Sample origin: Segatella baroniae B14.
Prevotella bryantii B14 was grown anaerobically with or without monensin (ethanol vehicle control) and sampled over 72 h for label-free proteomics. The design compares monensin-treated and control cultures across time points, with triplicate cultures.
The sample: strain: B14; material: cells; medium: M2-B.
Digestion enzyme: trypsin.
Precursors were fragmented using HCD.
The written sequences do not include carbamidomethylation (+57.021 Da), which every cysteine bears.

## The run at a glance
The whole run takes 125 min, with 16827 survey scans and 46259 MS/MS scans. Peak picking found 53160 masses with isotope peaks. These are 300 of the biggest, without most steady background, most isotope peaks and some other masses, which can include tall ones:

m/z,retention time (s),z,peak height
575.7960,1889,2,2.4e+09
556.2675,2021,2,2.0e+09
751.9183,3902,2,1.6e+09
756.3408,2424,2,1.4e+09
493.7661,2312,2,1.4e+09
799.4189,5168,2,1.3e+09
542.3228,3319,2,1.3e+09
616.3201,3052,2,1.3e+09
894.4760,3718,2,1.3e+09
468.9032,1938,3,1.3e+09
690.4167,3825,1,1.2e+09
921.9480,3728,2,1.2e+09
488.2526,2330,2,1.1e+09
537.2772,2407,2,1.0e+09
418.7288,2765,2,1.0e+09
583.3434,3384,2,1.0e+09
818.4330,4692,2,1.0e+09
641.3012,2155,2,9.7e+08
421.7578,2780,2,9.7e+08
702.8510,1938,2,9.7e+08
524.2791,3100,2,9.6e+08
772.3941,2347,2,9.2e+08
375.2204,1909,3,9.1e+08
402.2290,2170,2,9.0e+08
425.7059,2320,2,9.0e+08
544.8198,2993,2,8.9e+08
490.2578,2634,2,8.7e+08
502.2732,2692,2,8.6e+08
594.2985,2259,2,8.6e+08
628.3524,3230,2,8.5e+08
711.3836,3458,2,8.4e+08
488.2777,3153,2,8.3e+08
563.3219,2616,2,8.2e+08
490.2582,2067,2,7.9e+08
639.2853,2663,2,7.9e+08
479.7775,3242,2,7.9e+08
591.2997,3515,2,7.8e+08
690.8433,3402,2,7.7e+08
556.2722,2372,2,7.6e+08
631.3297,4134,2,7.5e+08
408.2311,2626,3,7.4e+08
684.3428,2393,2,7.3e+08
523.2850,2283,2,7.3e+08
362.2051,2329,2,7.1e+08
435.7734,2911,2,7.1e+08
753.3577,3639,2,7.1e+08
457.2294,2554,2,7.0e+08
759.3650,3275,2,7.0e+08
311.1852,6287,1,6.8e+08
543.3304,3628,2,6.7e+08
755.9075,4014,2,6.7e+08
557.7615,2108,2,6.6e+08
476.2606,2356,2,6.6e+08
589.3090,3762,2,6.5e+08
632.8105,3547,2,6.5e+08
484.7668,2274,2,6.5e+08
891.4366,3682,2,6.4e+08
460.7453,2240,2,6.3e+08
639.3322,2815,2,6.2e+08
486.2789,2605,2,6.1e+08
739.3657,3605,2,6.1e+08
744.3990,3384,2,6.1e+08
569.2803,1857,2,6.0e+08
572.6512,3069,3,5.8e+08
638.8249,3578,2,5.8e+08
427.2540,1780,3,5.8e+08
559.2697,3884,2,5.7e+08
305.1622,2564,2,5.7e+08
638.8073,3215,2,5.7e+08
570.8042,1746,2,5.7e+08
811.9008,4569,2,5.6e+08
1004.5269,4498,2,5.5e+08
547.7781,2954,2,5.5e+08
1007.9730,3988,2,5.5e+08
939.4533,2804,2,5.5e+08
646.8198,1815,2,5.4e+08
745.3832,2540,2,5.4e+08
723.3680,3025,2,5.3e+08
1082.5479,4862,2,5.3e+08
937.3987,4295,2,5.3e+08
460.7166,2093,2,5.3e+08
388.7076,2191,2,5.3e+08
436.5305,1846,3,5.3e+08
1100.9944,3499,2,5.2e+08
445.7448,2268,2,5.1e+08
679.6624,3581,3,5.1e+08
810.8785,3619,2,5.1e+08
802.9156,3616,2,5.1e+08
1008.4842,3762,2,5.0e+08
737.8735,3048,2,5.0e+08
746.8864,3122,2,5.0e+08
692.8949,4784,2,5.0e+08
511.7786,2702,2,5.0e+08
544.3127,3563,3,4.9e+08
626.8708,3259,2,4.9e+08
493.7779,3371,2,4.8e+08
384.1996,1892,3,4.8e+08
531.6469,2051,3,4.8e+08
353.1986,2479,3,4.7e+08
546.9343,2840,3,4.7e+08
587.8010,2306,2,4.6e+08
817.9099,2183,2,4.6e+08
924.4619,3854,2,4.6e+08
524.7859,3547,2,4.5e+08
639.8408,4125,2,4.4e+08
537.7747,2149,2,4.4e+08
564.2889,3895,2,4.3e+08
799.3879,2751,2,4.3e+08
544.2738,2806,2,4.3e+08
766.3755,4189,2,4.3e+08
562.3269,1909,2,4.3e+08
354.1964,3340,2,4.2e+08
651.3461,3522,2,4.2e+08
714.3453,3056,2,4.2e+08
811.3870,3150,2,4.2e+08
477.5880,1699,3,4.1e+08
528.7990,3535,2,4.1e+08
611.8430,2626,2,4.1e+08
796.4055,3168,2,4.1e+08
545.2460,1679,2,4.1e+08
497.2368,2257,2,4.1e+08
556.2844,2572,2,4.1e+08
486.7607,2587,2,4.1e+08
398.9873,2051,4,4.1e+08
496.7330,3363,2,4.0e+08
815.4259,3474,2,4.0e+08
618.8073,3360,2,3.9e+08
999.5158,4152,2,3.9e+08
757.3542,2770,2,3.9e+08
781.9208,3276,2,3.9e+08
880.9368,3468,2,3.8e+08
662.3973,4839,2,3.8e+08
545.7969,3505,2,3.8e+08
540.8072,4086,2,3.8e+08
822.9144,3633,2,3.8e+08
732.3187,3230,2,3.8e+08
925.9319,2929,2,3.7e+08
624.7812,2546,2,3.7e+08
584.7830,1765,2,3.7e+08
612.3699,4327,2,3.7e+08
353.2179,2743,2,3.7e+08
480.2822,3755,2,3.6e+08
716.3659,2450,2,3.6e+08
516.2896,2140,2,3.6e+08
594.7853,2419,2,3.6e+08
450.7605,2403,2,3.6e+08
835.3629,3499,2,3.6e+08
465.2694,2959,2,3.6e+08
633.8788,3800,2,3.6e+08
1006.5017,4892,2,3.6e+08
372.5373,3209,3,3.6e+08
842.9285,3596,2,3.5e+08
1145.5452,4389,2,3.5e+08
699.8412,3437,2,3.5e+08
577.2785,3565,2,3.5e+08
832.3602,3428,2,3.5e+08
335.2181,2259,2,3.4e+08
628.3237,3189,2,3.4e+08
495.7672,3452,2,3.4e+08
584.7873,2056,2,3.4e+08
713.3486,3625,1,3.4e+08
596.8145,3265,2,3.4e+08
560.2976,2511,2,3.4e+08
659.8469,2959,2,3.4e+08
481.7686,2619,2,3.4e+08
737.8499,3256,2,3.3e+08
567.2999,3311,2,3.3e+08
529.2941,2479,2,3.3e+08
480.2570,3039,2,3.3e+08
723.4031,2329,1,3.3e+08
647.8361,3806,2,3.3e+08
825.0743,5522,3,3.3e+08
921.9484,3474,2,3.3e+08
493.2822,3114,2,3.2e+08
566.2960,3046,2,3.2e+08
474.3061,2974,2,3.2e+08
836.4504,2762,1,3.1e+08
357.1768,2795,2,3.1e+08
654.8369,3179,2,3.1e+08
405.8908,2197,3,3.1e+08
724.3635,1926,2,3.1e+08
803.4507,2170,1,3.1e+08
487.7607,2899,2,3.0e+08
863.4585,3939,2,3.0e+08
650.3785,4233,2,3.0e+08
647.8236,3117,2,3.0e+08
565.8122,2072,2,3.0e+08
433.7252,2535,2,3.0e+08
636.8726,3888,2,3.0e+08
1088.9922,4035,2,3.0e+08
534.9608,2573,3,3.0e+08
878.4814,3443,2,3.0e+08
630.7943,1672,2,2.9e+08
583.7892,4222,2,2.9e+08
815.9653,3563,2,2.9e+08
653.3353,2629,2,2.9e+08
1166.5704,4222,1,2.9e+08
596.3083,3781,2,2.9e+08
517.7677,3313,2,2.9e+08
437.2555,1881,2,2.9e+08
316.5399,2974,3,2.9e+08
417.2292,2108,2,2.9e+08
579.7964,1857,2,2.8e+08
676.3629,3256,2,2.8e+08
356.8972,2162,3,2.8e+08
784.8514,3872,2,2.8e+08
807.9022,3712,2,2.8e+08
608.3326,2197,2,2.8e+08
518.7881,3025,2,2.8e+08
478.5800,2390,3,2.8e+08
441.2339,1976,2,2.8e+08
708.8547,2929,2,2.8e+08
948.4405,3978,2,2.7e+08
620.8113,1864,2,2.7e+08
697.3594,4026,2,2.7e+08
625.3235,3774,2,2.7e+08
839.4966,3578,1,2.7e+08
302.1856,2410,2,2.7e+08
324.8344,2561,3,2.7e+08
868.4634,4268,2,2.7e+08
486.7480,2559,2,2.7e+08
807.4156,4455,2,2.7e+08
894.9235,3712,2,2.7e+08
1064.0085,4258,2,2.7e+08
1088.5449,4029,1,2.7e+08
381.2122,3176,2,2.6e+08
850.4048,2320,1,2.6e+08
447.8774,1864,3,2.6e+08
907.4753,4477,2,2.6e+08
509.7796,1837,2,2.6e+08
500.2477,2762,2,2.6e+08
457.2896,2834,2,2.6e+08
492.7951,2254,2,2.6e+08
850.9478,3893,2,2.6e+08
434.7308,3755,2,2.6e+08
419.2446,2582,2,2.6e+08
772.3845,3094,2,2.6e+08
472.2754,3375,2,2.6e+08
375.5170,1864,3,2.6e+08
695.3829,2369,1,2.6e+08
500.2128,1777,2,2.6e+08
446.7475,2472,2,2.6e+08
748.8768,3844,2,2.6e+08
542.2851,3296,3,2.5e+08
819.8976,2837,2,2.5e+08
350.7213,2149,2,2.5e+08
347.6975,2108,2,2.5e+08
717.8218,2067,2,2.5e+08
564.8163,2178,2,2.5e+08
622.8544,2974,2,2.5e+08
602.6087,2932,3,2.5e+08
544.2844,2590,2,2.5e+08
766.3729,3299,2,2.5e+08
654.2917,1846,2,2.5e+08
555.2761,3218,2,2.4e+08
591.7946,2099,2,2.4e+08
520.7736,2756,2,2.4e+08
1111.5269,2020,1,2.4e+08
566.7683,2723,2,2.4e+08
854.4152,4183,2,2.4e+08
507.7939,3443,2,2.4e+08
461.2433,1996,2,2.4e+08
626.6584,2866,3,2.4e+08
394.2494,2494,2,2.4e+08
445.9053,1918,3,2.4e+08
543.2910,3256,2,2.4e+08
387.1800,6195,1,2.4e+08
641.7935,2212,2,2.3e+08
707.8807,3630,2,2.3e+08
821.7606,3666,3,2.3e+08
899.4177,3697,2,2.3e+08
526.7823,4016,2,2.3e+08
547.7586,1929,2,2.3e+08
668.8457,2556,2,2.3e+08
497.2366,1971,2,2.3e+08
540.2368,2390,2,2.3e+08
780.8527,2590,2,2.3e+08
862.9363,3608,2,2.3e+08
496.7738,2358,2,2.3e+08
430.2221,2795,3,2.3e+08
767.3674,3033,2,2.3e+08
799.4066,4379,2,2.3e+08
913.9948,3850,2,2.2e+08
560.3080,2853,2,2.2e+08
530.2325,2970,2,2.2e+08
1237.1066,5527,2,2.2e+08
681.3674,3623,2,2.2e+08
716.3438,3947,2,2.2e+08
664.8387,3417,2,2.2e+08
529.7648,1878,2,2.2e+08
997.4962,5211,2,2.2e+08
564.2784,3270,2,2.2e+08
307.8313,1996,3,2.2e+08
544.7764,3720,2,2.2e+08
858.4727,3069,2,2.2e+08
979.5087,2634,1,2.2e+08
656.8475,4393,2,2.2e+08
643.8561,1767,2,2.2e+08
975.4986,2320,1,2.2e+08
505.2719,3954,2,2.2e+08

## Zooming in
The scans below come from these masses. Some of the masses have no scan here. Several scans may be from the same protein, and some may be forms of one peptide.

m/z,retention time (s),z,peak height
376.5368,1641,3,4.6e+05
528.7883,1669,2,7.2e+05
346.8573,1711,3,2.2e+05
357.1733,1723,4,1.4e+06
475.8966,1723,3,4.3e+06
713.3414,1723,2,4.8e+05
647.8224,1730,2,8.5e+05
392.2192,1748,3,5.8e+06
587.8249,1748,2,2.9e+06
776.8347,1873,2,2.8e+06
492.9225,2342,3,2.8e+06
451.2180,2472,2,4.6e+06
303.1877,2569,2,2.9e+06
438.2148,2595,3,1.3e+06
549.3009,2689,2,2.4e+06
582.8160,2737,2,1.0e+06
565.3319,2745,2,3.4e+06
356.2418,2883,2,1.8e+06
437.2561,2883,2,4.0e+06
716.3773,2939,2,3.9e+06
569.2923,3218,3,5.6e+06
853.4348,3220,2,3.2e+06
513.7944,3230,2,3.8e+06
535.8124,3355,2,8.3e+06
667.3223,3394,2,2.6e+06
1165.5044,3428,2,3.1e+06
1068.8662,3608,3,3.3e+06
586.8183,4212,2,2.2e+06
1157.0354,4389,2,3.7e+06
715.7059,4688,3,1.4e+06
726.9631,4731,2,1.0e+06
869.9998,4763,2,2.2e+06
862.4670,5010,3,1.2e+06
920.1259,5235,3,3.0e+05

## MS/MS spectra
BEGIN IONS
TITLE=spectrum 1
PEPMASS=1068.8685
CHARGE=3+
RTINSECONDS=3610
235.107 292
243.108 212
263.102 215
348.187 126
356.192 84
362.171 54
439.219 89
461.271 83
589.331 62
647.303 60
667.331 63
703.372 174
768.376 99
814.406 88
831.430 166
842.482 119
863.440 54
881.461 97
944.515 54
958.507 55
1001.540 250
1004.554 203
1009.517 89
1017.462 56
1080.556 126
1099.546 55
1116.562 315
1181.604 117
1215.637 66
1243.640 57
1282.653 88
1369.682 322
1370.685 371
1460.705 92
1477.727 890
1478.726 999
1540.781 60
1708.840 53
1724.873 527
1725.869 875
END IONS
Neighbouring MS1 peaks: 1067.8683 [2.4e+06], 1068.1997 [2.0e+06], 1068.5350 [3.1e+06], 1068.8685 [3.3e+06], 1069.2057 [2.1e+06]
Rank 1: no confident match

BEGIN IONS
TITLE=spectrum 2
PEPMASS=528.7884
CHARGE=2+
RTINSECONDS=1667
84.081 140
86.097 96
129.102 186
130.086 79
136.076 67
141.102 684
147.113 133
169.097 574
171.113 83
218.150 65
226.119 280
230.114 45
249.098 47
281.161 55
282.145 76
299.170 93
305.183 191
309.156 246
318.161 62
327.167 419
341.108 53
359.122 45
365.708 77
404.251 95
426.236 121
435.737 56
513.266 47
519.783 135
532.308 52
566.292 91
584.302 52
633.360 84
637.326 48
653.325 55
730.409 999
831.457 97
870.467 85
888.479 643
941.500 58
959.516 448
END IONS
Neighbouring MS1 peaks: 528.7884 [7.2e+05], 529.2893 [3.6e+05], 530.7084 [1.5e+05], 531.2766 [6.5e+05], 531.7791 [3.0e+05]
Rank 1: PAGTPTQVSAK
Match confidence: 99%
Interpreted peaks:
- imm. K-NH3, 84.08
- y1-H2O, 129.10
- y1-NH3, 130.09
- a2, 141.10
- y1, 147.11
- b2, 169.10
- y2, 218.15
- b3, 226.12
- internal TQ, 230.11
- a4, 299.17
- y3, 305.18
- b4-H2O, 309.16
- b4, 327.17
- y7^2+, 365.71
- y4, 404.25
- internal PTQV, 426.24
- y9-H2O^2+, 435.74
- internal PTQVS, 513.27
- p-H2O^2+, 519.78
- y5, 532.31
- internal PTQVSA, 584.30
- y6, 633.36
- b7, 653.33
- y7, 730.41
- y8, 831.46
- y9-H2O, 870.47
- y9, 888.48
- y10-H2O, 941.50
- y10, 959.52

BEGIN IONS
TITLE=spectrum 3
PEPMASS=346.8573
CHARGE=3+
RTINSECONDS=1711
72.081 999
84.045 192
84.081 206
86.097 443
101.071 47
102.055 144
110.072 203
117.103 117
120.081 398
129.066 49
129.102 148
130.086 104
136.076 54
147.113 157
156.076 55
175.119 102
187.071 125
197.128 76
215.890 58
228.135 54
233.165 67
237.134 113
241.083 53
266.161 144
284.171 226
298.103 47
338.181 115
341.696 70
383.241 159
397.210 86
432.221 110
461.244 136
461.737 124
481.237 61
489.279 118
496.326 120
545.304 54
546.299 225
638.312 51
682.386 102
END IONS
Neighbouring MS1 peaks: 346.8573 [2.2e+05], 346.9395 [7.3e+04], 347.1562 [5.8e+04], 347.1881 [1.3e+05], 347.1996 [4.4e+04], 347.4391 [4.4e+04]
Rank 1: VQEGEIVHK
Match confidence: 99%
Interpreted peaks:
- imm. V, 72.08
- imm. E-H2O, 84.05
- imm. K-NH3, 84.08
- imm. L/I, 86.10
- imm. Q, 101.07
- imm. E, 102.06
- imm. H, 110.07
- y1-H2O, 129.10
- y1-NH3, 130.09
- y1, 147.11
- internal EG, 187.07
- b2, 228.14
- internal VH, 237.13
- y2-H2O, 266.16
- y2, 284.17
- y6^2+, 341.70
- y3, 383.24
- y7-H2O^2+, 397.21
- y8-H2O^2+, 461.24
- y8-NH3^2+, 461.74
- y4, 496.33
- b6-H2O, 638.31
- y6, 682.39

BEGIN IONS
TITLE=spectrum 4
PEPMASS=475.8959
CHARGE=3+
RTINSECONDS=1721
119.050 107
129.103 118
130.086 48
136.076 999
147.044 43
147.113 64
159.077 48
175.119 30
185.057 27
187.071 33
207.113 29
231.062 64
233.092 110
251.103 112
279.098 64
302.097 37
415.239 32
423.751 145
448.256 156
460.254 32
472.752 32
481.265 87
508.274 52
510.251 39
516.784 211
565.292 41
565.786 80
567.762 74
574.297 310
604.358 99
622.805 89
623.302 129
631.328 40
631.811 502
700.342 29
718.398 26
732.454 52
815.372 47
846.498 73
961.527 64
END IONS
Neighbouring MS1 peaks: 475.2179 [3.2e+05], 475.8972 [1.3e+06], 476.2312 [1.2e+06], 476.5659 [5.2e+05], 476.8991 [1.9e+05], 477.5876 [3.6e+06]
Rank 1: YDDADNKRPGFK
Match confidence: 99%
Interpreted peaks:
- y1-H2O, 129.10
- y1-NH3, 130.09
- imm. Y, 136.08
- y1, 147.11
- internal DA-CO, 159.08
- internal DA, 187.07
- internal DD, 231.06
- a2, 251.10
- b2, 279.10
- internal DDA, 302.10
- y7-NH3^2+, 415.24
- y7^2+, 423.75
- y4, 448.26
- y8-NH3^2+, 472.75
- y8^2+, 481.27
- y9-NH3^2+, 508.27
- y9^2+, 516.78
- y10-H2O^2+, 565.29
- y10-NH3^2+, 565.79
- y10^2+, 574.30
- y5, 604.36
- y11-H2O^2+, 622.81
- y11-NH3^2+, 623.30
- y11^2+, 631.81
- y6, 732.45
- y7, 846.50
- y8, 961.53

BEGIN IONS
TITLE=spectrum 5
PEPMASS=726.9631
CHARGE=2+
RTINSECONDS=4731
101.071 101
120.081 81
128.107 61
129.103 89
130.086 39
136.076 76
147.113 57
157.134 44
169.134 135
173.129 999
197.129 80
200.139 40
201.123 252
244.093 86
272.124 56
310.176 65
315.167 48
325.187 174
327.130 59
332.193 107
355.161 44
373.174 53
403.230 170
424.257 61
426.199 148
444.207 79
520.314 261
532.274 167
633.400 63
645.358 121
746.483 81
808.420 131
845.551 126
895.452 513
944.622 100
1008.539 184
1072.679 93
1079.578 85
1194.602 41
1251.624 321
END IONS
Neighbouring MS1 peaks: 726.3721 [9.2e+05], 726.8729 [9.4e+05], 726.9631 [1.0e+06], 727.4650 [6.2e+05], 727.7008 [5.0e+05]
Rank 1: LAPVQVVIIPIYK
Match confidence: 99%
Interpreted peaks:
- imm. Q, 101.07
- y1-H2O, 129.10
- y1-NH3, 130.09
- imm. Y, 136.08
- y1, 147.11
- a2, 157.13
- y2, 310.18
- y4, 520.31
- y5, 633.40
- y6, 746.48
- y7, 845.55
- y8, 944.62
- y9, 1072.68

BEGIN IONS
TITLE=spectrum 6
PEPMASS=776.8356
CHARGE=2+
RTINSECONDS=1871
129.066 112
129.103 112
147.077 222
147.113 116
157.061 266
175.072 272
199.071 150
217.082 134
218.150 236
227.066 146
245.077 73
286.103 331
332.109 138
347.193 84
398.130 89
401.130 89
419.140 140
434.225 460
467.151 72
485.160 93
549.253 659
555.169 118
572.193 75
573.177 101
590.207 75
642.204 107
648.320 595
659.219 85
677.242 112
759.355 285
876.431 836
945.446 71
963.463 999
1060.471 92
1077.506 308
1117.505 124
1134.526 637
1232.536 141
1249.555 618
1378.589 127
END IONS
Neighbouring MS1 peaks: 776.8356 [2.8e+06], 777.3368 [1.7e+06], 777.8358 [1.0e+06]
Rank 1: SSEDGNSVEVDSEAK
Match confidence: 99%
Interpreted peaks:
- y1-H2O, 129.10
- a2, 147.08
- y1, 147.11
- b2-H2O, 157.06
- b2, 175.07
- internal SE-H2O, 199.07
- internal SE, 217.08
- y2, 218.15
- internal ED-H2O, 227.07
- internal ED, 245.08
- b3-H2O, 286.10
- internal SED, 332.11
- y3, 347.19
- b4-H2O, 401.13
- b4, 419.14
- y4, 434.23
- y5, 549.25
- b6-H2O, 572.19
- b6-NH3, 573.18
- b6, 590.21
- y6, 648.32
- b7, 677.24
- y7-H2O, 759.36
- y8, 876.43
- y9-H2O, 945.45
- y9, 963.46
- y10-NH3, 1060.47
- y10, 1077.51
- y11-NH3, 1117.51
- y11, 1134.53
- y12-NH3, 1232.54
- y12, 1249.56
- y13, 1378.59

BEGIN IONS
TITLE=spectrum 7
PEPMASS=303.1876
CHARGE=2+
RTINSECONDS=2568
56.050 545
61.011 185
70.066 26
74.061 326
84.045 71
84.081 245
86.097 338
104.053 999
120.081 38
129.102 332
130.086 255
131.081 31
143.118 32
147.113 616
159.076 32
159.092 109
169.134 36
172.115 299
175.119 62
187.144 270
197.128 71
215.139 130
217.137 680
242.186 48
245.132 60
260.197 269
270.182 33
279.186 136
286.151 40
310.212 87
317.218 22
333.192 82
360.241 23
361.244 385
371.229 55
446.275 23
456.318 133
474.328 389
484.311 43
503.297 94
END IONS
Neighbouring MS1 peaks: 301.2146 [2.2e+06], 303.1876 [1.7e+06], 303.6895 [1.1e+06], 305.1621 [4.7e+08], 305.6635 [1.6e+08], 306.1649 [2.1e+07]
Rank 1: none found

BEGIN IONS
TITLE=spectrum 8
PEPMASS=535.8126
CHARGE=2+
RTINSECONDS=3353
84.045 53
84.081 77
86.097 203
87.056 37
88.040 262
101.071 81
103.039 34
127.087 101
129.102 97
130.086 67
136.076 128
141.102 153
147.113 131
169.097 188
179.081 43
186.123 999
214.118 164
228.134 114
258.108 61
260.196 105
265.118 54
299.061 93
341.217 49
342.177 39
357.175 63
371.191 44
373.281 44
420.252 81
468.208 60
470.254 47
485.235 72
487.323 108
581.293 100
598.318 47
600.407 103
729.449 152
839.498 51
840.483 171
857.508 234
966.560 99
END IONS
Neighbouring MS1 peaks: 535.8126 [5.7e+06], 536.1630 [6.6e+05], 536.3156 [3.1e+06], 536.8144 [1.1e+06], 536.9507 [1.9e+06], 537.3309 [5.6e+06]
Rank 1: NVQEINILK
Match confidence: 99%
Interpreted peaks:
- imm. E-H2O, 84.05
- imm. K-NH3, 84.08
- imm. L/I, 86.10
- a1, 87.06
- imm. Q, 101.07
- y1-H2O, 129.10
- y1-NH3, 130.09
- y1, 147.11
- a2, 186.12
- b2, 214.12
- internal VQ, 228.13
- internal QE, 258.11
- y2, 260.20
- internal INI, 341.22
- b3, 342.18
- internal VQE, 357.18
- internal QEI, 371.19
- y3, 373.28
- y7-H2O^2+, 420.25
- internal QEIN, 485.24
- y4, 487.32
- y5, 600.41
- y6, 729.45
- y7-H2O, 839.50
- y7-NH3, 840.48
- y7, 857.51

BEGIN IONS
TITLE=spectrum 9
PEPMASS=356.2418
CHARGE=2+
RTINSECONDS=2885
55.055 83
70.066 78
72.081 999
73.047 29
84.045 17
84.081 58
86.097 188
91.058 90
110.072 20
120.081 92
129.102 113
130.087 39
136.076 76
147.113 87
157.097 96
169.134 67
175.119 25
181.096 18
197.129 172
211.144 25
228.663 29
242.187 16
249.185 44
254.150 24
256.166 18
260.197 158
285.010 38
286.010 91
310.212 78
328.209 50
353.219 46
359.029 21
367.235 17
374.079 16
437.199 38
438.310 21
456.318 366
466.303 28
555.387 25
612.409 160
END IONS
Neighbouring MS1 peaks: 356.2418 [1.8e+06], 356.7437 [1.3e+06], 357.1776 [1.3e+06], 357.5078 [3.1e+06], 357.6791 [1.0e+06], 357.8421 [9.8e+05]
Rank 1: VGVPVIK
Match confidence: 99%
Interpreted peaks:
- imm. P, 70.07
- imm. V, 72.08
- imm. K-NH3, 84.08
- imm. L/I, 86.10
- a2, 129.10
- y1-NH3, 130.09
- y1, 147.11
- b2, 157.10
- internal VP-CO, 169.13
- internal VP, 197.13
- y4^2+, 228.66
- y2-H2O, 242.19
- internal GVP, 254.15
- b3, 256.17
- y2, 260.20
- internal PVI, 310.21
- b4, 353.22
- y4-H2O, 438.31
- y4, 456.32
- y5, 555.39
- y6, 612.41

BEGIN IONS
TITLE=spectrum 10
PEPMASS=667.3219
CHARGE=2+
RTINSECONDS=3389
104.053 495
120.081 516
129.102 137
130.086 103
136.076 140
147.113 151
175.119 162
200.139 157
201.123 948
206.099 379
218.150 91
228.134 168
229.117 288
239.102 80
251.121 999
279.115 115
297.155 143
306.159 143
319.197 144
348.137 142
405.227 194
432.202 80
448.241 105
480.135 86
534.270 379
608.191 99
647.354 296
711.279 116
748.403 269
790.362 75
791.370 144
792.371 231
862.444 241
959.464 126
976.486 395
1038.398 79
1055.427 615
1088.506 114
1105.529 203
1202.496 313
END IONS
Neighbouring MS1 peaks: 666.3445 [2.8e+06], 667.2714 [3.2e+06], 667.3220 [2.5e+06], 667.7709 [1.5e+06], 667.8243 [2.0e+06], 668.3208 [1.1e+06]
Rank 1: DLENNTIEVMR
Match confidence: 99%
Interpreted peaks:
- imm. M, 104.05
- y1, 175.12
- a2, 201.12
- b2, 229.12
- y2, 306.16
- y3, 405.23
- y4, 534.27
- y5, 647.35
- y6, 748.40
- y7, 862.44
- y8-NH3, 959.46
- y8, 976.49
- y9-NH3, 1088.51
- y9, 1105.53

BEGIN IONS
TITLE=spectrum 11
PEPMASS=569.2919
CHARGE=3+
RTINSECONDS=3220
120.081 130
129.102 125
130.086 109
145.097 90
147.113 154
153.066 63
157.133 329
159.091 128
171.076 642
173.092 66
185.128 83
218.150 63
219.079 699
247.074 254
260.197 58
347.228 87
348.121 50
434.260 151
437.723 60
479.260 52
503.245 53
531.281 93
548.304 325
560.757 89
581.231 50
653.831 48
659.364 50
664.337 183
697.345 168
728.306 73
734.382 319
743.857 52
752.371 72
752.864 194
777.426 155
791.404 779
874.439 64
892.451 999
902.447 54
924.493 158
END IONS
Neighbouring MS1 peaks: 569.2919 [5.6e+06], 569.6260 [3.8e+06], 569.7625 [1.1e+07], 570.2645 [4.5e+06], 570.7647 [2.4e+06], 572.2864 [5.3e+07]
Rank 1: ALQSGTSHFLGQNFAK
Match confidence: 99%
Interpreted peaks:
- imm. F, 120.08
- y1-H2O, 129.10
- y1-NH3, 130.09
- y1, 147.11
- a2, 157.13
- b2, 185.13
- y2, 218.15
- y4, 479.26
- y9^2+, 531.28
- y12^2+, 653.83
- y6, 664.34
- y13^2+, 697.35
- y14-H2O^2+, 752.37
- y14-NH3^2+, 752.86
- y7, 777.43
- y8, 924.49
Probable co-eluting peptide: DMTGWNSSLK (2+), giving b2 247.07, y2 260.20, y3 347.23, b3 348.12, y4 434.26, y5 548.30, y6 734.38, y7 791.40, y8 892.45

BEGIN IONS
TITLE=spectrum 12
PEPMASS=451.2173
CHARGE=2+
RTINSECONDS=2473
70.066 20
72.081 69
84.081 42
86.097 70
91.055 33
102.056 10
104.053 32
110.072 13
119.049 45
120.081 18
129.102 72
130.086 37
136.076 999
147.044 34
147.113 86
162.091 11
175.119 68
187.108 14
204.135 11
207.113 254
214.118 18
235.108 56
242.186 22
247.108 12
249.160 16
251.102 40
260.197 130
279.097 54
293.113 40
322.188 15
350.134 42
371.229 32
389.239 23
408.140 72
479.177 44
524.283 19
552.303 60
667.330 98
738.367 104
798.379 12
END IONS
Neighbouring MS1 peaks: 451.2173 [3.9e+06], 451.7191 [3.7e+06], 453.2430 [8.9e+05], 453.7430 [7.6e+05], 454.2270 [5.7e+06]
Rank 1: YADYELK
Match confidence: 99%
Interpreted peaks:
- imm. K-NH3, 84.08
- imm. L/I, 86.10
- imm. E, 102.06
- y1-H2O, 129.10
- y1-NH3, 130.09
- imm. Y, 136.08
- y1, 147.11
- a2, 207.11
- b2, 235.11
- y2-H2O, 242.19
- internal DY-CO, 251.10
- y2, 260.20
- internal DY, 279.10
- internal YE, 293.11
- b3, 350.13
- y3-H2O, 371.23
- y3, 389.24
- internal DYE, 408.14
- internal ADYE, 479.18
- y4, 552.30
- y5, 667.33
- y6, 738.37

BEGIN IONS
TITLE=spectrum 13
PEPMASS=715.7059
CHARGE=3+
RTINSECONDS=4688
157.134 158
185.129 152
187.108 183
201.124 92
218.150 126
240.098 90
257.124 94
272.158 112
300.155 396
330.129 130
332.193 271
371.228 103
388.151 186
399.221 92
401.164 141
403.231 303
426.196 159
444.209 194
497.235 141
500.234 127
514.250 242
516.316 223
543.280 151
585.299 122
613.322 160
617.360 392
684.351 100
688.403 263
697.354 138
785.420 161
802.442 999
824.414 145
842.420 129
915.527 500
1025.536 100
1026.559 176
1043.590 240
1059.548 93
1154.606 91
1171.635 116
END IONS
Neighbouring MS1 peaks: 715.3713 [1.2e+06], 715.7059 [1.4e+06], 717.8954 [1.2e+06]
Rank 1: LADVDVAGTMQQINATLANAK via the M+1 peak
Match confidence: 99%
Interpreted peaks:
- a2, 157.13
- b2, 185.13
- y2-NH3, 201.12
- y2, 218.15
- internal QQ, 257.12
- a3, 272.16
- b3, 300.16
- internal DVD, 330.13
- y3, 332.19
- a4, 371.23
- b4, 399.22
- internal ADVD, 401.16
- y4, 403.23
- b5, 514.25
- y5, 516.32
- b6, 613.32
- y6, 617.36
- b7, 684.35
- y7, 688.40
- y8-NH3, 785.42
- y8, 802.44
- b9-H2O, 824.41
- b9, 842.42
- y9, 915.53
- y10-NH3, 1026.56
- y10, 1043.59
- y11-NH3, 1154.61
- y11, 1171.64

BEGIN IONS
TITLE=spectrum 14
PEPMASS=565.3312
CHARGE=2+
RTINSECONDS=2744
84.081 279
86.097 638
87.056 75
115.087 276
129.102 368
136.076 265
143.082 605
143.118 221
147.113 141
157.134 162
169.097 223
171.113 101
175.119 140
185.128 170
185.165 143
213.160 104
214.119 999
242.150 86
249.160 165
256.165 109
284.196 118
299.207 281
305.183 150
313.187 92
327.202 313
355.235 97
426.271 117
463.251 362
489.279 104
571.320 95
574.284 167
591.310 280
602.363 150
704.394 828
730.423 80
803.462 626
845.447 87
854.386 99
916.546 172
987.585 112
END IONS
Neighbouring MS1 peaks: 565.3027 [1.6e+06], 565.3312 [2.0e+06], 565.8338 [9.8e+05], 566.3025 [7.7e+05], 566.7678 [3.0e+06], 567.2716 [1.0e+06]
Rank 1: AAALVLQGTSAK
Match confidence: 99%
Interpreted peaks:
- imm. K-NH3, 84.08
- imm. L/I, 86.10
- a2, 115.09
- y1-H2O, 129.10
- b2, 143.08
- y1, 147.11
- internal AL-CO, 157.13
- internal AL, 185.13
- internal LV-CO, 185.17
- internal LV, 213.16
- b3, 214.12
- internal LQ, 242.15
- internal AAL, 256.17
- internal ALV, 284.20
- a4, 299.21
- y3, 305.18
- b4, 327.20
- internal AALV, 355.24
- b5, 426.27
- y5, 463.25
- y6-NH3, 574.28
- y6, 591.31
- y7, 704.39
- y8, 803.46
- y9, 916.55
- y10, 987.59

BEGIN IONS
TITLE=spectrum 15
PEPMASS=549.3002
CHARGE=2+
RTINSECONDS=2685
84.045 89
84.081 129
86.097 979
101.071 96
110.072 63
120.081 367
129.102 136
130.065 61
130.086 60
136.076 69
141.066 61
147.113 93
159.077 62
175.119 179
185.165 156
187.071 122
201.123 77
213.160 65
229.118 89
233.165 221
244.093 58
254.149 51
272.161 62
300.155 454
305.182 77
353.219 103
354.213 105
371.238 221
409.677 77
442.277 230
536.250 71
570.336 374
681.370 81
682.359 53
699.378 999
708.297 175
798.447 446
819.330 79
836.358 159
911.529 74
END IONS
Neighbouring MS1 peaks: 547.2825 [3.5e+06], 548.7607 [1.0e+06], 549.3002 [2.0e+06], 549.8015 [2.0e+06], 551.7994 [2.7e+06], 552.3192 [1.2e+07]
Rank 1: ADLVEQAPVR
Match confidence: 99%
Interpreted peaks:
- imm. E-H2O, 84.05
- imm. L/I, 86.10
- imm. Q, 101.07
- a2, 159.08
- y1, 175.12
- internal LV-CO, 185.17
- b2, 187.07
- internal DL-CO, 201.12
- internal LV, 213.16
- internal DL, 229.12
- a3, 272.16
- b3, 300.16
- y3-NH3, 354.21
- y3, 371.24
- y4, 442.28
- y5, 570.34
- y6-H2O, 681.37
- y6-NH3, 682.36
- y6, 699.38
- y7, 798.45
- y8, 911.53

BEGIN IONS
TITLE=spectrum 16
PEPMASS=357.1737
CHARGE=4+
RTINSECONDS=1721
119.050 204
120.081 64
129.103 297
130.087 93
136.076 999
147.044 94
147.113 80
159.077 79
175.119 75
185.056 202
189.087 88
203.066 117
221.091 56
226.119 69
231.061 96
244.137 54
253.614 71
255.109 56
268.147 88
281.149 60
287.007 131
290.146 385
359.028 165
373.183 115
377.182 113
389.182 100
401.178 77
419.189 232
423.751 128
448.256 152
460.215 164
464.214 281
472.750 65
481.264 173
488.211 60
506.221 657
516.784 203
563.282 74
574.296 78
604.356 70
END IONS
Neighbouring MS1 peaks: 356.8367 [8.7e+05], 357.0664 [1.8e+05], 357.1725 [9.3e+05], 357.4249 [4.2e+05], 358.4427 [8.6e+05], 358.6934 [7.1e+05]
Same neutral mass as scan 4, in a different charge state and at about the same time. Shared peaks include scan 4's y1, y4, y5, y7^2+, y8^2+, y9^2+ and y10^2+.
Rank 1: YDDADNKRPGFK
Match confidence: 99%
Interpreted peaks:
- imm. F, 120.08
- y1-H2O, 129.10
- y1-NH3, 130.09
- imm. Y, 136.08
- y1, 147.11
- y7^2+, 423.75
- y4, 448.26
- y8-NH3^2+, 472.75
- y8^2+, 481.26
- y9^2+, 516.78
- y10^2+, 574.30
- y5, 604.36

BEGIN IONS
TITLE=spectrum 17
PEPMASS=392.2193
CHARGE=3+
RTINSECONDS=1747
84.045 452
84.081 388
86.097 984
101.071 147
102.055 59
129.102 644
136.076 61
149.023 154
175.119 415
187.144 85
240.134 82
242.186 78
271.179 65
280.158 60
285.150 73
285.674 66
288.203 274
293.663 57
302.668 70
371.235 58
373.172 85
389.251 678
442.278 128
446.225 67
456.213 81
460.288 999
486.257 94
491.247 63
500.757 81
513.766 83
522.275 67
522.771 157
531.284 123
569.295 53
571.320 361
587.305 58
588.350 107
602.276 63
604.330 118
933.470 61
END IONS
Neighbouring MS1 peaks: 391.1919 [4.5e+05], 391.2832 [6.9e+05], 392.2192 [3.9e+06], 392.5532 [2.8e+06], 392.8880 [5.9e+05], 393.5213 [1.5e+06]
Rank 1: IKEDTQATIR
Match confidence: 99%
Interpreted peaks:
- imm. E-H2O, 84.05
- imm. K-NH3, 84.08
- imm. L/I, 86.10
- imm. Q, 101.07
- imm. E, 102.06
- y1, 175.12
- b2, 242.19
- y2-NH3, 271.18
- b5-H2O^2+, 285.15
- y5-H2O^2+, 285.67
- y2, 288.20
- internal KED, 373.17
- y3, 389.25
- y4-H2O, 442.28
- y4, 460.29
- b4, 486.26
- y9-H2O^2+, 522.28
- y9-NH3^2+, 522.77
- y9^2+, 531.28
- b5-H2O, 569.30
- y5-NH3, 571.32
- b5, 587.31
- y5, 588.35
- y8, 933.47

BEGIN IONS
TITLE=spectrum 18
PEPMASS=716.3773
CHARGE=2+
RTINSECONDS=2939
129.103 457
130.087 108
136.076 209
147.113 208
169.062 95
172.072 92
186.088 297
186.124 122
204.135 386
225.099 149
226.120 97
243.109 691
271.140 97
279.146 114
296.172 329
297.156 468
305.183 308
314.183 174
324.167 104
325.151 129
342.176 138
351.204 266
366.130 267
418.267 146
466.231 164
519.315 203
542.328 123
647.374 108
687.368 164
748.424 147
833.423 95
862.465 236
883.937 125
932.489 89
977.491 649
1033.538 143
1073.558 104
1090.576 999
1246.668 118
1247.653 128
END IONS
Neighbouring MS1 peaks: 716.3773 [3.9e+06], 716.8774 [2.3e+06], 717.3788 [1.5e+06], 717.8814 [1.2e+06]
Rank 1: ANGVLDNTQTLTGK
Match confidence: 99%
Interpreted peaks:
- y1-H2O, 129.10
- y1-NH3, 130.09
- y1, 147.11
- b2-NH3, 169.06
- internal NG, 172.07
- b2, 186.09
- y2-H2O, 186.12
- y2, 204.14
- b3-H2O, 225.10
- b3, 243.11
- internal NGV, 271.14
- y3, 305.18
- a4, 314.18
- b4-H2O, 324.17
- b4-NH3, 325.15
- b4, 342.18
- y4, 418.27
- y5, 519.32
- y6, 647.37
- y7, 748.42
- y8, 862.47
- y9, 977.49
- y10-NH3, 1073.56
- y10, 1090.58
- y12, 1246.67

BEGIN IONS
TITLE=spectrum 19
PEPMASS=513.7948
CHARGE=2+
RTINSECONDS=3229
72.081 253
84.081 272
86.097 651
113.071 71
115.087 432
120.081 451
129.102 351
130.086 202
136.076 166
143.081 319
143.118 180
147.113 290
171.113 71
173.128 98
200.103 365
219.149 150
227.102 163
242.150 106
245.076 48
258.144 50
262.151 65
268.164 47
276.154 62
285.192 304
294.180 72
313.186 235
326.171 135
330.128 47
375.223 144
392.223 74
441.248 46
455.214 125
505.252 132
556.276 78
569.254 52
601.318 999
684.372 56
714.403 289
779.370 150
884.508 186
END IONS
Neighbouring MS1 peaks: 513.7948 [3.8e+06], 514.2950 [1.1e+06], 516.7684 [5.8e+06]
Rank 1: AAGLIPEVEK
Match confidence: 99%
Interpreted peaks:
- imm. V, 72.08
- imm. K-NH3, 84.08
- imm. L/I, 86.10
- a2, 115.09
- y1-H2O, 129.10
- y1-NH3, 130.09
- b2, 143.08
- internal GL-CO, 143.12
- y1, 147.11
- internal GL, 171.11
- b3, 200.10
- internal PE, 227.10
- internal AGL, 242.15
- y2-H2O, 258.14
- y2, 276.15
- a4, 285.19
- b4, 313.19
- internal PEV, 326.17
- y3, 375.22
- internal PEVE, 455.21
- y5, 601.32
- y6, 714.40
- y8, 884.51

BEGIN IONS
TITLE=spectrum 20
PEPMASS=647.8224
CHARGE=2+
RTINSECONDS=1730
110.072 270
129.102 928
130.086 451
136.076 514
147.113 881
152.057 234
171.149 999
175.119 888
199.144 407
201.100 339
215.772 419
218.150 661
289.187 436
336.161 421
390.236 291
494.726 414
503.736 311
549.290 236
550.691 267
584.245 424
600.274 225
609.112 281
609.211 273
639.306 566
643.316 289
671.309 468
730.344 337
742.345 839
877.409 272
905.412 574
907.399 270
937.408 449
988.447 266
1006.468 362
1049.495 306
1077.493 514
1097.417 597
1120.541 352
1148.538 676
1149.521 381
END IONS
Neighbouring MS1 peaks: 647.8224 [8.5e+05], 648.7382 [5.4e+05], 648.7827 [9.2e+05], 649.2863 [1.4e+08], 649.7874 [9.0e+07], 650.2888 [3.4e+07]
Rank 1: RDEAQAAYTAAK
Match confidence: 99%
Interpreted peaks:
- y1-H2O, 129.10
- y1-NH3, 130.09
- imm. Y, 136.08
- y1, 147.11
- y2, 218.15
- y3, 289.19
- b6^2+, 336.16
- y4, 390.24
- b9-H2O^2+, 494.73
- b9^2+, 503.74
- b5, 600.27
- p-NH3^2+, 639.31
- a6, 643.32
- b6, 671.31
- b7, 742.35
- b8, 905.41
- b9-H2O, 988.45
- b9, 1006.47
- a10, 1049.50
- b10, 1077.49
- y11-H2O, 1120.54
- b11, 1148.54

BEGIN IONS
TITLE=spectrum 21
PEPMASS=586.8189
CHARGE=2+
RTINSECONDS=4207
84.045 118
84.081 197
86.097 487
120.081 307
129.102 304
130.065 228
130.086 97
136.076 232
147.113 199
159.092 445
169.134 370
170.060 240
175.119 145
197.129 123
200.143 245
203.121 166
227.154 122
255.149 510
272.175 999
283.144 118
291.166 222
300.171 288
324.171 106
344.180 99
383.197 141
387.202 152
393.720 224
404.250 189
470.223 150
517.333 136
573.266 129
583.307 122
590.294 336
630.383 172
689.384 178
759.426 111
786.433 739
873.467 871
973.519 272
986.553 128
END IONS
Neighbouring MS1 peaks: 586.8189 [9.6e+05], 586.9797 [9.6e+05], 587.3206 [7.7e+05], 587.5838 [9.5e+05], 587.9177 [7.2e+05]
Rank 1: WLSPGDIISGK
Match confidence: 99%
Interpreted peaks:
- imm. K-NH3, 84.08
- imm. L/I, 86.10
- y1-H2O, 129.10
- y1-NH3, 130.09
- y1, 147.11
- imm. W, 159.09
- a2, 272.18
- y3, 291.17
- b2, 300.17
- b3, 387.20
- y8^2+, 393.72
- y4, 404.25
- y5, 517.33
- internal PGDIIS, 583.31
- y7, 689.38
- y8, 786.43
- y9, 873.47
- y10, 986.55
Probable co-eluting peptide: AKDFQPVVDEAEALVK (3+), giving b5 590.29, y6 630.38, y7 759.43, y9 973.52

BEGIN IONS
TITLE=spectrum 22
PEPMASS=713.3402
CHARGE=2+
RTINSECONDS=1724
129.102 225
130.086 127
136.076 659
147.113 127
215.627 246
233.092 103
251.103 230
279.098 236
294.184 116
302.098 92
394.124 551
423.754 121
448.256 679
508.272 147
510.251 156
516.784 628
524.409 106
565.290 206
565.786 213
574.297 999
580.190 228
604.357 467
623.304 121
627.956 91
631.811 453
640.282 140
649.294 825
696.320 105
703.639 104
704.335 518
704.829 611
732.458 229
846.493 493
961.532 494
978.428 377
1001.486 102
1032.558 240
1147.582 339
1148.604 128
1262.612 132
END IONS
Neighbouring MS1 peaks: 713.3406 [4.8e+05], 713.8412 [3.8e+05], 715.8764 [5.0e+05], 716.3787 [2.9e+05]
Same neutral mass as scan 4, at another charge and at about the same time. The peaks in common include that scan's y5, y6, y7, y7^2+, y8, y9^2+, y10^2+ and y11^2+.
Rank 1: YDDADNKRPGFK
Match confidence: 99%
Interpreted peaks:
- y1-H2O, 129.10
- y1-NH3, 130.09
- imm. Y, 136.08
- y1, 147.11
- a2, 251.10
- b2, 279.10
- y2, 294.18
- internal DDA, 302.10
- b3, 394.12
- y7^2+, 423.75
- y4, 448.26
- y9-NH3^2+, 508.27
- y9^2+, 516.78
- y10-H2O^2+, 565.29
- y10-NH3^2+, 565.79
- y10^2+, 574.30
- b5, 580.19
- y5, 604.36
- y11-NH3^2+, 623.30
- y11^2+, 631.81
- b11^2+, 640.28
- p-H2O^2+, 704.34
- p-NH3^2+, 704.83
- y6, 732.46
- y7, 846.49
- y8, 961.53
- b8, 978.43
- y9, 1032.56
- y10, 1147.58
- y11, 1262.61

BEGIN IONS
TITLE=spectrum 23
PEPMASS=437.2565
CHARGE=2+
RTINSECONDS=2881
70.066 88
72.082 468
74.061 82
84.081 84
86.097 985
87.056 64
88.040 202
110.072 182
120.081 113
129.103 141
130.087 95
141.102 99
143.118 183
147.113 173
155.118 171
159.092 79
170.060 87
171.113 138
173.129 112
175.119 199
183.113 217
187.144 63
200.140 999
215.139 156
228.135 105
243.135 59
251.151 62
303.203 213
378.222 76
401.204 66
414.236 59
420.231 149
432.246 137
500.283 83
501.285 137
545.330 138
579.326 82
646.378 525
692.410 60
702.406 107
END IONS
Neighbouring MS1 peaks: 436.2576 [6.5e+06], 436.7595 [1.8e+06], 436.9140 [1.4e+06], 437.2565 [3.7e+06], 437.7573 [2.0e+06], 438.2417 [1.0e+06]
Rank 1: NITLEGVK
Match confidence: 99%
Interpreted peaks:
- imm. V, 72.08
- imm. T, 74.06
- imm. K-NH3, 84.08
- imm. L/I, 86.10
- a1, 87.06
- y1-H2O, 129.10
- y1-NH3, 130.09
- y1, 147.11
- internal IT-CO, 187.14
- a2, 200.14
- internal IT, 215.14
- b2, 228.14
- internal LE, 243.14
- y3, 303.20
- internal TLEG, 401.20
- y4-H2O, 414.24
- y4, 432.25
- y5, 545.33
- y6, 646.38

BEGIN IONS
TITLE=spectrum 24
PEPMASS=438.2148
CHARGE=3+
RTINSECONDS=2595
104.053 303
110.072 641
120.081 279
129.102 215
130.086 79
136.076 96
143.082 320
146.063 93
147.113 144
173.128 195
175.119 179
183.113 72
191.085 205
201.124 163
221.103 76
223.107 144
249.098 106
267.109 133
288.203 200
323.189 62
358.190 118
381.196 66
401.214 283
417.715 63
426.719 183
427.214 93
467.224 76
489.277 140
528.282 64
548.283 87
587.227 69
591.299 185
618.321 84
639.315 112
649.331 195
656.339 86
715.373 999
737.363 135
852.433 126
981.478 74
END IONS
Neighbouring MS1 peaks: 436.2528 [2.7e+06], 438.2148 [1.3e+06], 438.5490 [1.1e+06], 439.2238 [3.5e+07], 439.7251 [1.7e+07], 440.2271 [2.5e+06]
Rank 1: MSIEHPESNLR
Match confidence: 99%
Interpreted peaks:
- imm. M, 104.05
- imm. H, 110.07
- internal SI-CO, 173.13
- y1, 175.12
- internal SI-H2O, 183.11
- a2, 191.09
- internal SI, 201.12
- internal EH-H2O, 249.10
- internal EH, 267.11
- y2, 288.20
- y6^2+, 358.19
- y7-H2O^2+, 417.72
- y7^2+, 426.72
- internal SIEH, 467.22
- y4, 489.28
- y10^2+, 591.30
- y5, 618.32
- y6, 715.37
- y7, 852.43
- y8, 981.48

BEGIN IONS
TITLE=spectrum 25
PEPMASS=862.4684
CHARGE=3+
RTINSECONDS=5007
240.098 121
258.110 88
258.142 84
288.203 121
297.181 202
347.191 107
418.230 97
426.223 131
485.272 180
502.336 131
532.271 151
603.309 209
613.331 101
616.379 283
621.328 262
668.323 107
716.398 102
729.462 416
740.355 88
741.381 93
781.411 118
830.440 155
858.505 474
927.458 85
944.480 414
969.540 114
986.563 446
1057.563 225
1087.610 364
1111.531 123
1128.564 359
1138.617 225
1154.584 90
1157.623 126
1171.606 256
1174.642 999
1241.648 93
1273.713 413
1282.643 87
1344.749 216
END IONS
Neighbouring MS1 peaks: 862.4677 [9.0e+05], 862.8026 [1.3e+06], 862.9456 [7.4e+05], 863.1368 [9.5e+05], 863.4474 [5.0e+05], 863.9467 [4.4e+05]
Rank 1: SLGNIQQTTANLAVSTQELNTLLR
Match confidence: 99%
Interpreted peaks:
- internal QE-H2O, 240.10
- internal QE, 258.11
- b3, 258.14
- y2, 288.20
- b5, 485.27
- y4, 502.34
- b6, 613.33
- y5, 616.38
- y6, 729.46
- y7, 858.51
- y8-NH3, 969.54
- y8, 986.56
- y9, 1087.61
- b11-NH3, 1111.53
- b11, 1128.56
- y10-NH3, 1157.62
- y10, 1174.64
- b12, 1241.65
- y11, 1273.71
- y12, 1344.75

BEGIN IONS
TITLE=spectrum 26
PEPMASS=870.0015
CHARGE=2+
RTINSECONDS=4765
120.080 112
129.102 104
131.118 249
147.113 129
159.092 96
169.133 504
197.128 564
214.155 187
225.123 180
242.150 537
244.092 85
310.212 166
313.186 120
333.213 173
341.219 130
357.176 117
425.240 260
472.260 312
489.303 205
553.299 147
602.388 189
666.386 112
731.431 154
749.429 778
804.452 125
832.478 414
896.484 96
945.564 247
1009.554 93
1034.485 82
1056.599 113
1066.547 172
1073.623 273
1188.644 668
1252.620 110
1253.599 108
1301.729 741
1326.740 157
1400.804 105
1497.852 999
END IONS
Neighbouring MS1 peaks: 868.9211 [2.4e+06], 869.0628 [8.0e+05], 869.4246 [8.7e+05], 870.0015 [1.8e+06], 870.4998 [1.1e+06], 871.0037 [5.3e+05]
Rank 1: LQPVIDQLTELGVSVK
Match confidence: 99%
Interpreted peaks:
- y1-H2O, 129.10
- y1, 147.11
- internal PV-CO, 169.13
- internal PV, 197.13
- a2, 214.16
- b2-NH3, 225.12
- b2, 242.15
- internal DQ, 244.09
- internal PVI, 310.21
- y3, 333.21
- internal IDQ, 357.18
- internal PVID, 425.24
- y5, 489.30
- internal PVIDQ, 553.30
- y6, 602.39
- b6, 666.39
- y7, 731.43
- y14^2+, 749.43
- y15-H2O^2+, 804.45
- y8, 832.48
- y9, 945.56
- y10-NH3, 1056.60
- y10, 1073.62
- y11, 1188.64
- y12, 1301.73
- y13, 1400.80
- y14, 1497.85

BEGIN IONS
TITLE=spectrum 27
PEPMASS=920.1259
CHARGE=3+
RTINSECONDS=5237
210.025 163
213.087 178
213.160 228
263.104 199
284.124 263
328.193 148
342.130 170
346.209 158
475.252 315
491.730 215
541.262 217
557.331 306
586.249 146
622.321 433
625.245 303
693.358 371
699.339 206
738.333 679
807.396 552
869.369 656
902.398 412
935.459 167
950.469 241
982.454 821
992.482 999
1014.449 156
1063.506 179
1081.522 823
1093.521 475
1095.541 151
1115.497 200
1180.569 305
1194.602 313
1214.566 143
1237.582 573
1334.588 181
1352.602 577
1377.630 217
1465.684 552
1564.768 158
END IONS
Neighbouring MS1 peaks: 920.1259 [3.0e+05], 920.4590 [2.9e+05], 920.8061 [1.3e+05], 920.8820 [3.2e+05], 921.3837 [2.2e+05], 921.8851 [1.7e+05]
Rank 1: VLPDAPDEIMLVLDGSTGQNAFEQAK
Match confidence: 99%
Interpreted peaks:
- internal PD, 213.09
- b2, 213.16
- internal PDA, 284.12
- internal PDE, 342.13
- y3, 346.21
- y4, 475.25
- y5, 622.32
- internal PDAPDE, 625.25
- y6, 693.36
- internal PDEIML, 699.34
- y7, 807.40
- y8, 935.46
- y9, 992.48
- b10-H2O, 1063.51
- b10, 1081.52
- y10, 1093.52
- y11, 1180.57
- b11, 1194.60
- y12, 1237.58
- y13-H2O, 1334.59
- y13, 1352.60
- y14, 1465.68
- y15, 1564.77

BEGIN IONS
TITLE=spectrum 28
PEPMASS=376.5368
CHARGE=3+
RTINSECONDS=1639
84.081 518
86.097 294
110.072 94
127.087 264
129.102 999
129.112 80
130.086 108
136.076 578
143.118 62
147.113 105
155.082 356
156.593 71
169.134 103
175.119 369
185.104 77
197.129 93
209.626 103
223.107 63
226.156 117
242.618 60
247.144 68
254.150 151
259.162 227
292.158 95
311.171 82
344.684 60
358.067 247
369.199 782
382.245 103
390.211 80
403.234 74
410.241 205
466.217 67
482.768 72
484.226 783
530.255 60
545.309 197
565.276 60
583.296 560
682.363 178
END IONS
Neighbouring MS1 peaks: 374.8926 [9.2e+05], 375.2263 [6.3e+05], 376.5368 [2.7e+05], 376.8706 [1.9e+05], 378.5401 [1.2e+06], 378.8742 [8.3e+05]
Rank 1: YKGPVVDGHR
Match confidence: 99%
Interpreted peaks:
- imm. K-NH3, 84.08
- imm. H, 110.07
- internal GP-CO, 127.09
- imm. R, 129.11
- imm. Y, 136.08
- internal GP, 155.08
- y2^2+, 156.59
- internal PV-CO, 169.13
- y1, 175.12
- y3^2+, 185.10
- internal PV, 197.13
- y4^2+, 242.62
- internal GPV, 254.15
- y3, 369.20
- internal KGPV, 382.25
- y7^2+, 390.21
- y4-H2O, 466.22
- y9^2+, 482.77
- y4, 484.23
- b5, 545.31
- y5, 583.30
- y6, 682.36

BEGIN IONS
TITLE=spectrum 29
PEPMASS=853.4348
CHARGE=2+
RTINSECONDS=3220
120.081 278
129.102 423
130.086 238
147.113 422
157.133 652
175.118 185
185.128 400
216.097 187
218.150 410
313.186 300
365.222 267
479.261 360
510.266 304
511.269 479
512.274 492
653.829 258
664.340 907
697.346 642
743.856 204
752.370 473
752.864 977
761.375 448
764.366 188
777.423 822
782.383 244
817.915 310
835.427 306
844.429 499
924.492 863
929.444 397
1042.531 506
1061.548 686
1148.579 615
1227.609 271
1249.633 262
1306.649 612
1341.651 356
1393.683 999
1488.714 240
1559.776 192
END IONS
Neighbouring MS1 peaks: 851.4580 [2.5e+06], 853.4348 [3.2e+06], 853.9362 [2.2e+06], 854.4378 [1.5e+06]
The same neutral mass as scan 11, in a different charge state and at about the same time. Shared peaks include scan 11's y1, y2, y4, y6, y7, y8, y12^2+ and y13^2+.
Rank 1: ALQSGTSHFLGQNFAK
Match confidence: 99%
Interpreted peaks:
- imm. F, 120.08
- y1-H2O, 129.10
- y1-NH3, 130.09
- y1, 147.11
- a2, 157.13
- b2, 185.13
- internal QS, 216.10
- y2, 218.15
- b3, 313.19
- y3, 365.22
- y4, 479.26
- y12^2+, 653.83
- y6, 664.34
- y13^2+, 697.35
- y14-H2O^2+, 752.37
- y14-NH3^2+, 752.86
- y14^2+, 761.38
- b8-H2O, 764.37
- y7, 777.42
- b8, 782.38
- y15^2+, 817.92
- p-H2O^2+, 844.43
- y8, 924.49
- b9, 929.44
- b10, 1042.53
- y9, 1061.55
- y10, 1148.58
- b12, 1227.61
- y11, 1249.63
- y12, 1306.65
- b13, 1341.65
- y13, 1393.68
- b14, 1488.71

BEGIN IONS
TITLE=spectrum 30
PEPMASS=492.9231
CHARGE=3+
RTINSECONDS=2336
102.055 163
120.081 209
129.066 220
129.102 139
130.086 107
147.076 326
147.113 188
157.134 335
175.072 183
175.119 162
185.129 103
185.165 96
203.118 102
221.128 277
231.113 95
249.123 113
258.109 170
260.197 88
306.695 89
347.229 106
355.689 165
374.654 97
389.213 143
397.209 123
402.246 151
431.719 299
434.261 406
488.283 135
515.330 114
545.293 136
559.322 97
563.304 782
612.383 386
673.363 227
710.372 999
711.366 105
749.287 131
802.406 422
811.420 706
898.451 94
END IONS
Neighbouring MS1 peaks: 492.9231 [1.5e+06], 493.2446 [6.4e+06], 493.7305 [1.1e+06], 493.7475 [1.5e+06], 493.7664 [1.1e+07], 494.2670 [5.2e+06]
Rank 1: QQNHEEVPIVQR
Match confidence: 90%
Interpreted peaks:
- imm. E, 102.06
- y1, 175.12
- y5^2+, 306.70
- b6-H2O^2+, 374.65
- y3, 402.25
- y4, 515.33
- y9-NH3^2+, 545.29
- y5, 612.38
- b6-NH3, 749.29
Probable co-eluting peptide: SSTFESSIK (2+), giving y1 147.11, b2 175.07, y2 260.20, y3 347.23, y4 434.26, y5 563.30, y6 710.37, y7 811.42, y8 898.45

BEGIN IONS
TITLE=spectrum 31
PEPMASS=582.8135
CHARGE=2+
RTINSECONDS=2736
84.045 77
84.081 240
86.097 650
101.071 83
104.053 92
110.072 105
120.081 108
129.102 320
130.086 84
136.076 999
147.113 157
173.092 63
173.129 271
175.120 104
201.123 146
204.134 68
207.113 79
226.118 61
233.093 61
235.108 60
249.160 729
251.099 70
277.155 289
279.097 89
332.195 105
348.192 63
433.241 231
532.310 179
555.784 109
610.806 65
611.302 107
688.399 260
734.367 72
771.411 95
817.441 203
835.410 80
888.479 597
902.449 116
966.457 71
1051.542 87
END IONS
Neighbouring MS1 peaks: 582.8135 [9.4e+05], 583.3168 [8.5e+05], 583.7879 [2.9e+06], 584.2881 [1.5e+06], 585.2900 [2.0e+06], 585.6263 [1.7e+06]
Rank 1: LYAEGVVTGQK
Match confidence: 99%
Interpreted peaks:
- imm. E-H2O, 84.05
- imm. K-NH3, 84.08
- imm. L/I, 86.10
- imm. Q, 101.07
- y1-H2O, 129.10
- y1-NH3, 130.09
- imm. Y, 136.08
- y1, 147.11
- internal VT-CO, 173.13
- internal VT, 201.12
- internal YA-CO, 207.11
- internal YA, 235.11
- a2, 249.16
- b2, 277.16
- y3, 332.20
- b3, 348.19
- y4, 433.24
- y5, 532.31
- y7, 688.40
- y8, 817.44
- y9, 888.48
- y10, 1051.54

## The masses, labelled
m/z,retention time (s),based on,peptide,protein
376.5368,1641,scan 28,YKGPVVDGHR,serB
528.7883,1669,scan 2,PAGTPTQVSAK,"Glycoside hydrolase, family 28 (D8DUG1)"
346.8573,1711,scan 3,VQEGEIVHK,farA
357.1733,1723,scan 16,YDDADNKRPGFK,proS
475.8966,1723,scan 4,YDDADNKRPGFK,proS
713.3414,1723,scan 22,YDDADNKRPGFK,proS
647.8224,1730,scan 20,RDEAQAAYTAAK,farA
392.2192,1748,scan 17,IKEDTQATIR,proS
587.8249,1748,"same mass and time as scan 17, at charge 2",IKEDTQATIR,proS
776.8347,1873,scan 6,SSEDGNSVEVDSEAK,proS
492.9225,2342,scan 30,QQNHEEVPIVQR,"Glycoside hydrolase, family 28 (D8DUG1)"
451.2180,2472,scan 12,YADYELK,proS
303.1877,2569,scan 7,unlabelled,-
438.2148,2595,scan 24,MSIEHPESNLR,serB
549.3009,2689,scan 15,ADLVEQAPVR,proS
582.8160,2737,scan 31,LYAEGVVTGQK,farA
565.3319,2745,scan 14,AAALVLQGTSAK,"Glycoside hydrolase, family 28 (D8DUG1)"
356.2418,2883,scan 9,VGVPVIK,ftsY
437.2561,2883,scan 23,NITLEGVK,"Glycoside hydrolase, family 28 (D8DUG1)"
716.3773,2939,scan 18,ANGVLDNTQTLTGK,Mce family protein (D8DVN8)
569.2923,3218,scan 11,ALQSGTSHFLGQNFAK,proS
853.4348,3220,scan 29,ALQSGTSHFLGQNFAK,proS
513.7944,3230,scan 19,AAGLIPEVEK,Mce family protein (D8DVN8)
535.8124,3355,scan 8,NVQEINILK,"Glycoside hydrolase, family 28 (D8DUG1)"
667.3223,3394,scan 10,DLENNTIEVMR,proS
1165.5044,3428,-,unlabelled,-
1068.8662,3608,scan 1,unlabelled,-
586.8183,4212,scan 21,WLSPGDIISGK,Mce family protein (D8DVN8)
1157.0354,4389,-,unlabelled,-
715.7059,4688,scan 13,LADVDVAGTMQQINATLANAK via the M+1 peak,Mce family protein (D8DVN8)
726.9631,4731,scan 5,LAPVQVVIIPIYK,proS
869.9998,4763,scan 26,LQPVIDQLTELGVSVK,proS
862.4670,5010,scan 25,SLGNIQQTTANLAVSTQELNTLLR,Mce family protein (D8DVN8)
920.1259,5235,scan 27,VLPDAPDEIMLVLDGSTGQNAFEQAK,ftsY

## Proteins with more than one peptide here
- Scans 2, 8, 14, 23 and 30: 5 peptides of Glycoside hydrolase, family 28 (PBR_0441, D8DUG1, Segatella baroniae). These scans cover residues 49-57, 184-195, 215-222, 402-413 and 450-460 of its 464 residues.
- Scans 3, 20 and 31: 3 peptides of Immunoreactive 36 kDa antigen PG14 (farA, D8DWK1, Segatella baroniae). These scans cover residues 63-71 and 140-162 of its 328 residues.
- Scans 4, 5, 6, 10, 11, 12, 15, 16, 17, 22, 26 and 29: 9 peptides of Proline--tRNA ligase (proS, D8DWB5, Segatella baroniae). These scans cover residues 26-35, 102-116, 238-253, 300-312, 324-358, 370-380 and 454-463 of its 493 residues.
- Scans 9 and 27: 2 peptides of Signal recognition particle receptor FtsY (ftsY, D8DXW7, Segatella baroniae). These scans cover residues 169-175 and 229-254 of its 318 residues.
- Scans 13, 18, 19, 21 and 25: 5 peptides of Mce family protein (PBR_1646, D8DVN8, Segatella baroniae). These scans cover residues 120-130, 139-148, 172-195 and 208-242 of its 300 residues.
- Scans 24 and 28: 2 peptides of Phosphoserine phosphatase (serB, D8DTT3, Segatella baroniae). These scans cover residues 141-151 and 325-334 of its 414 residues.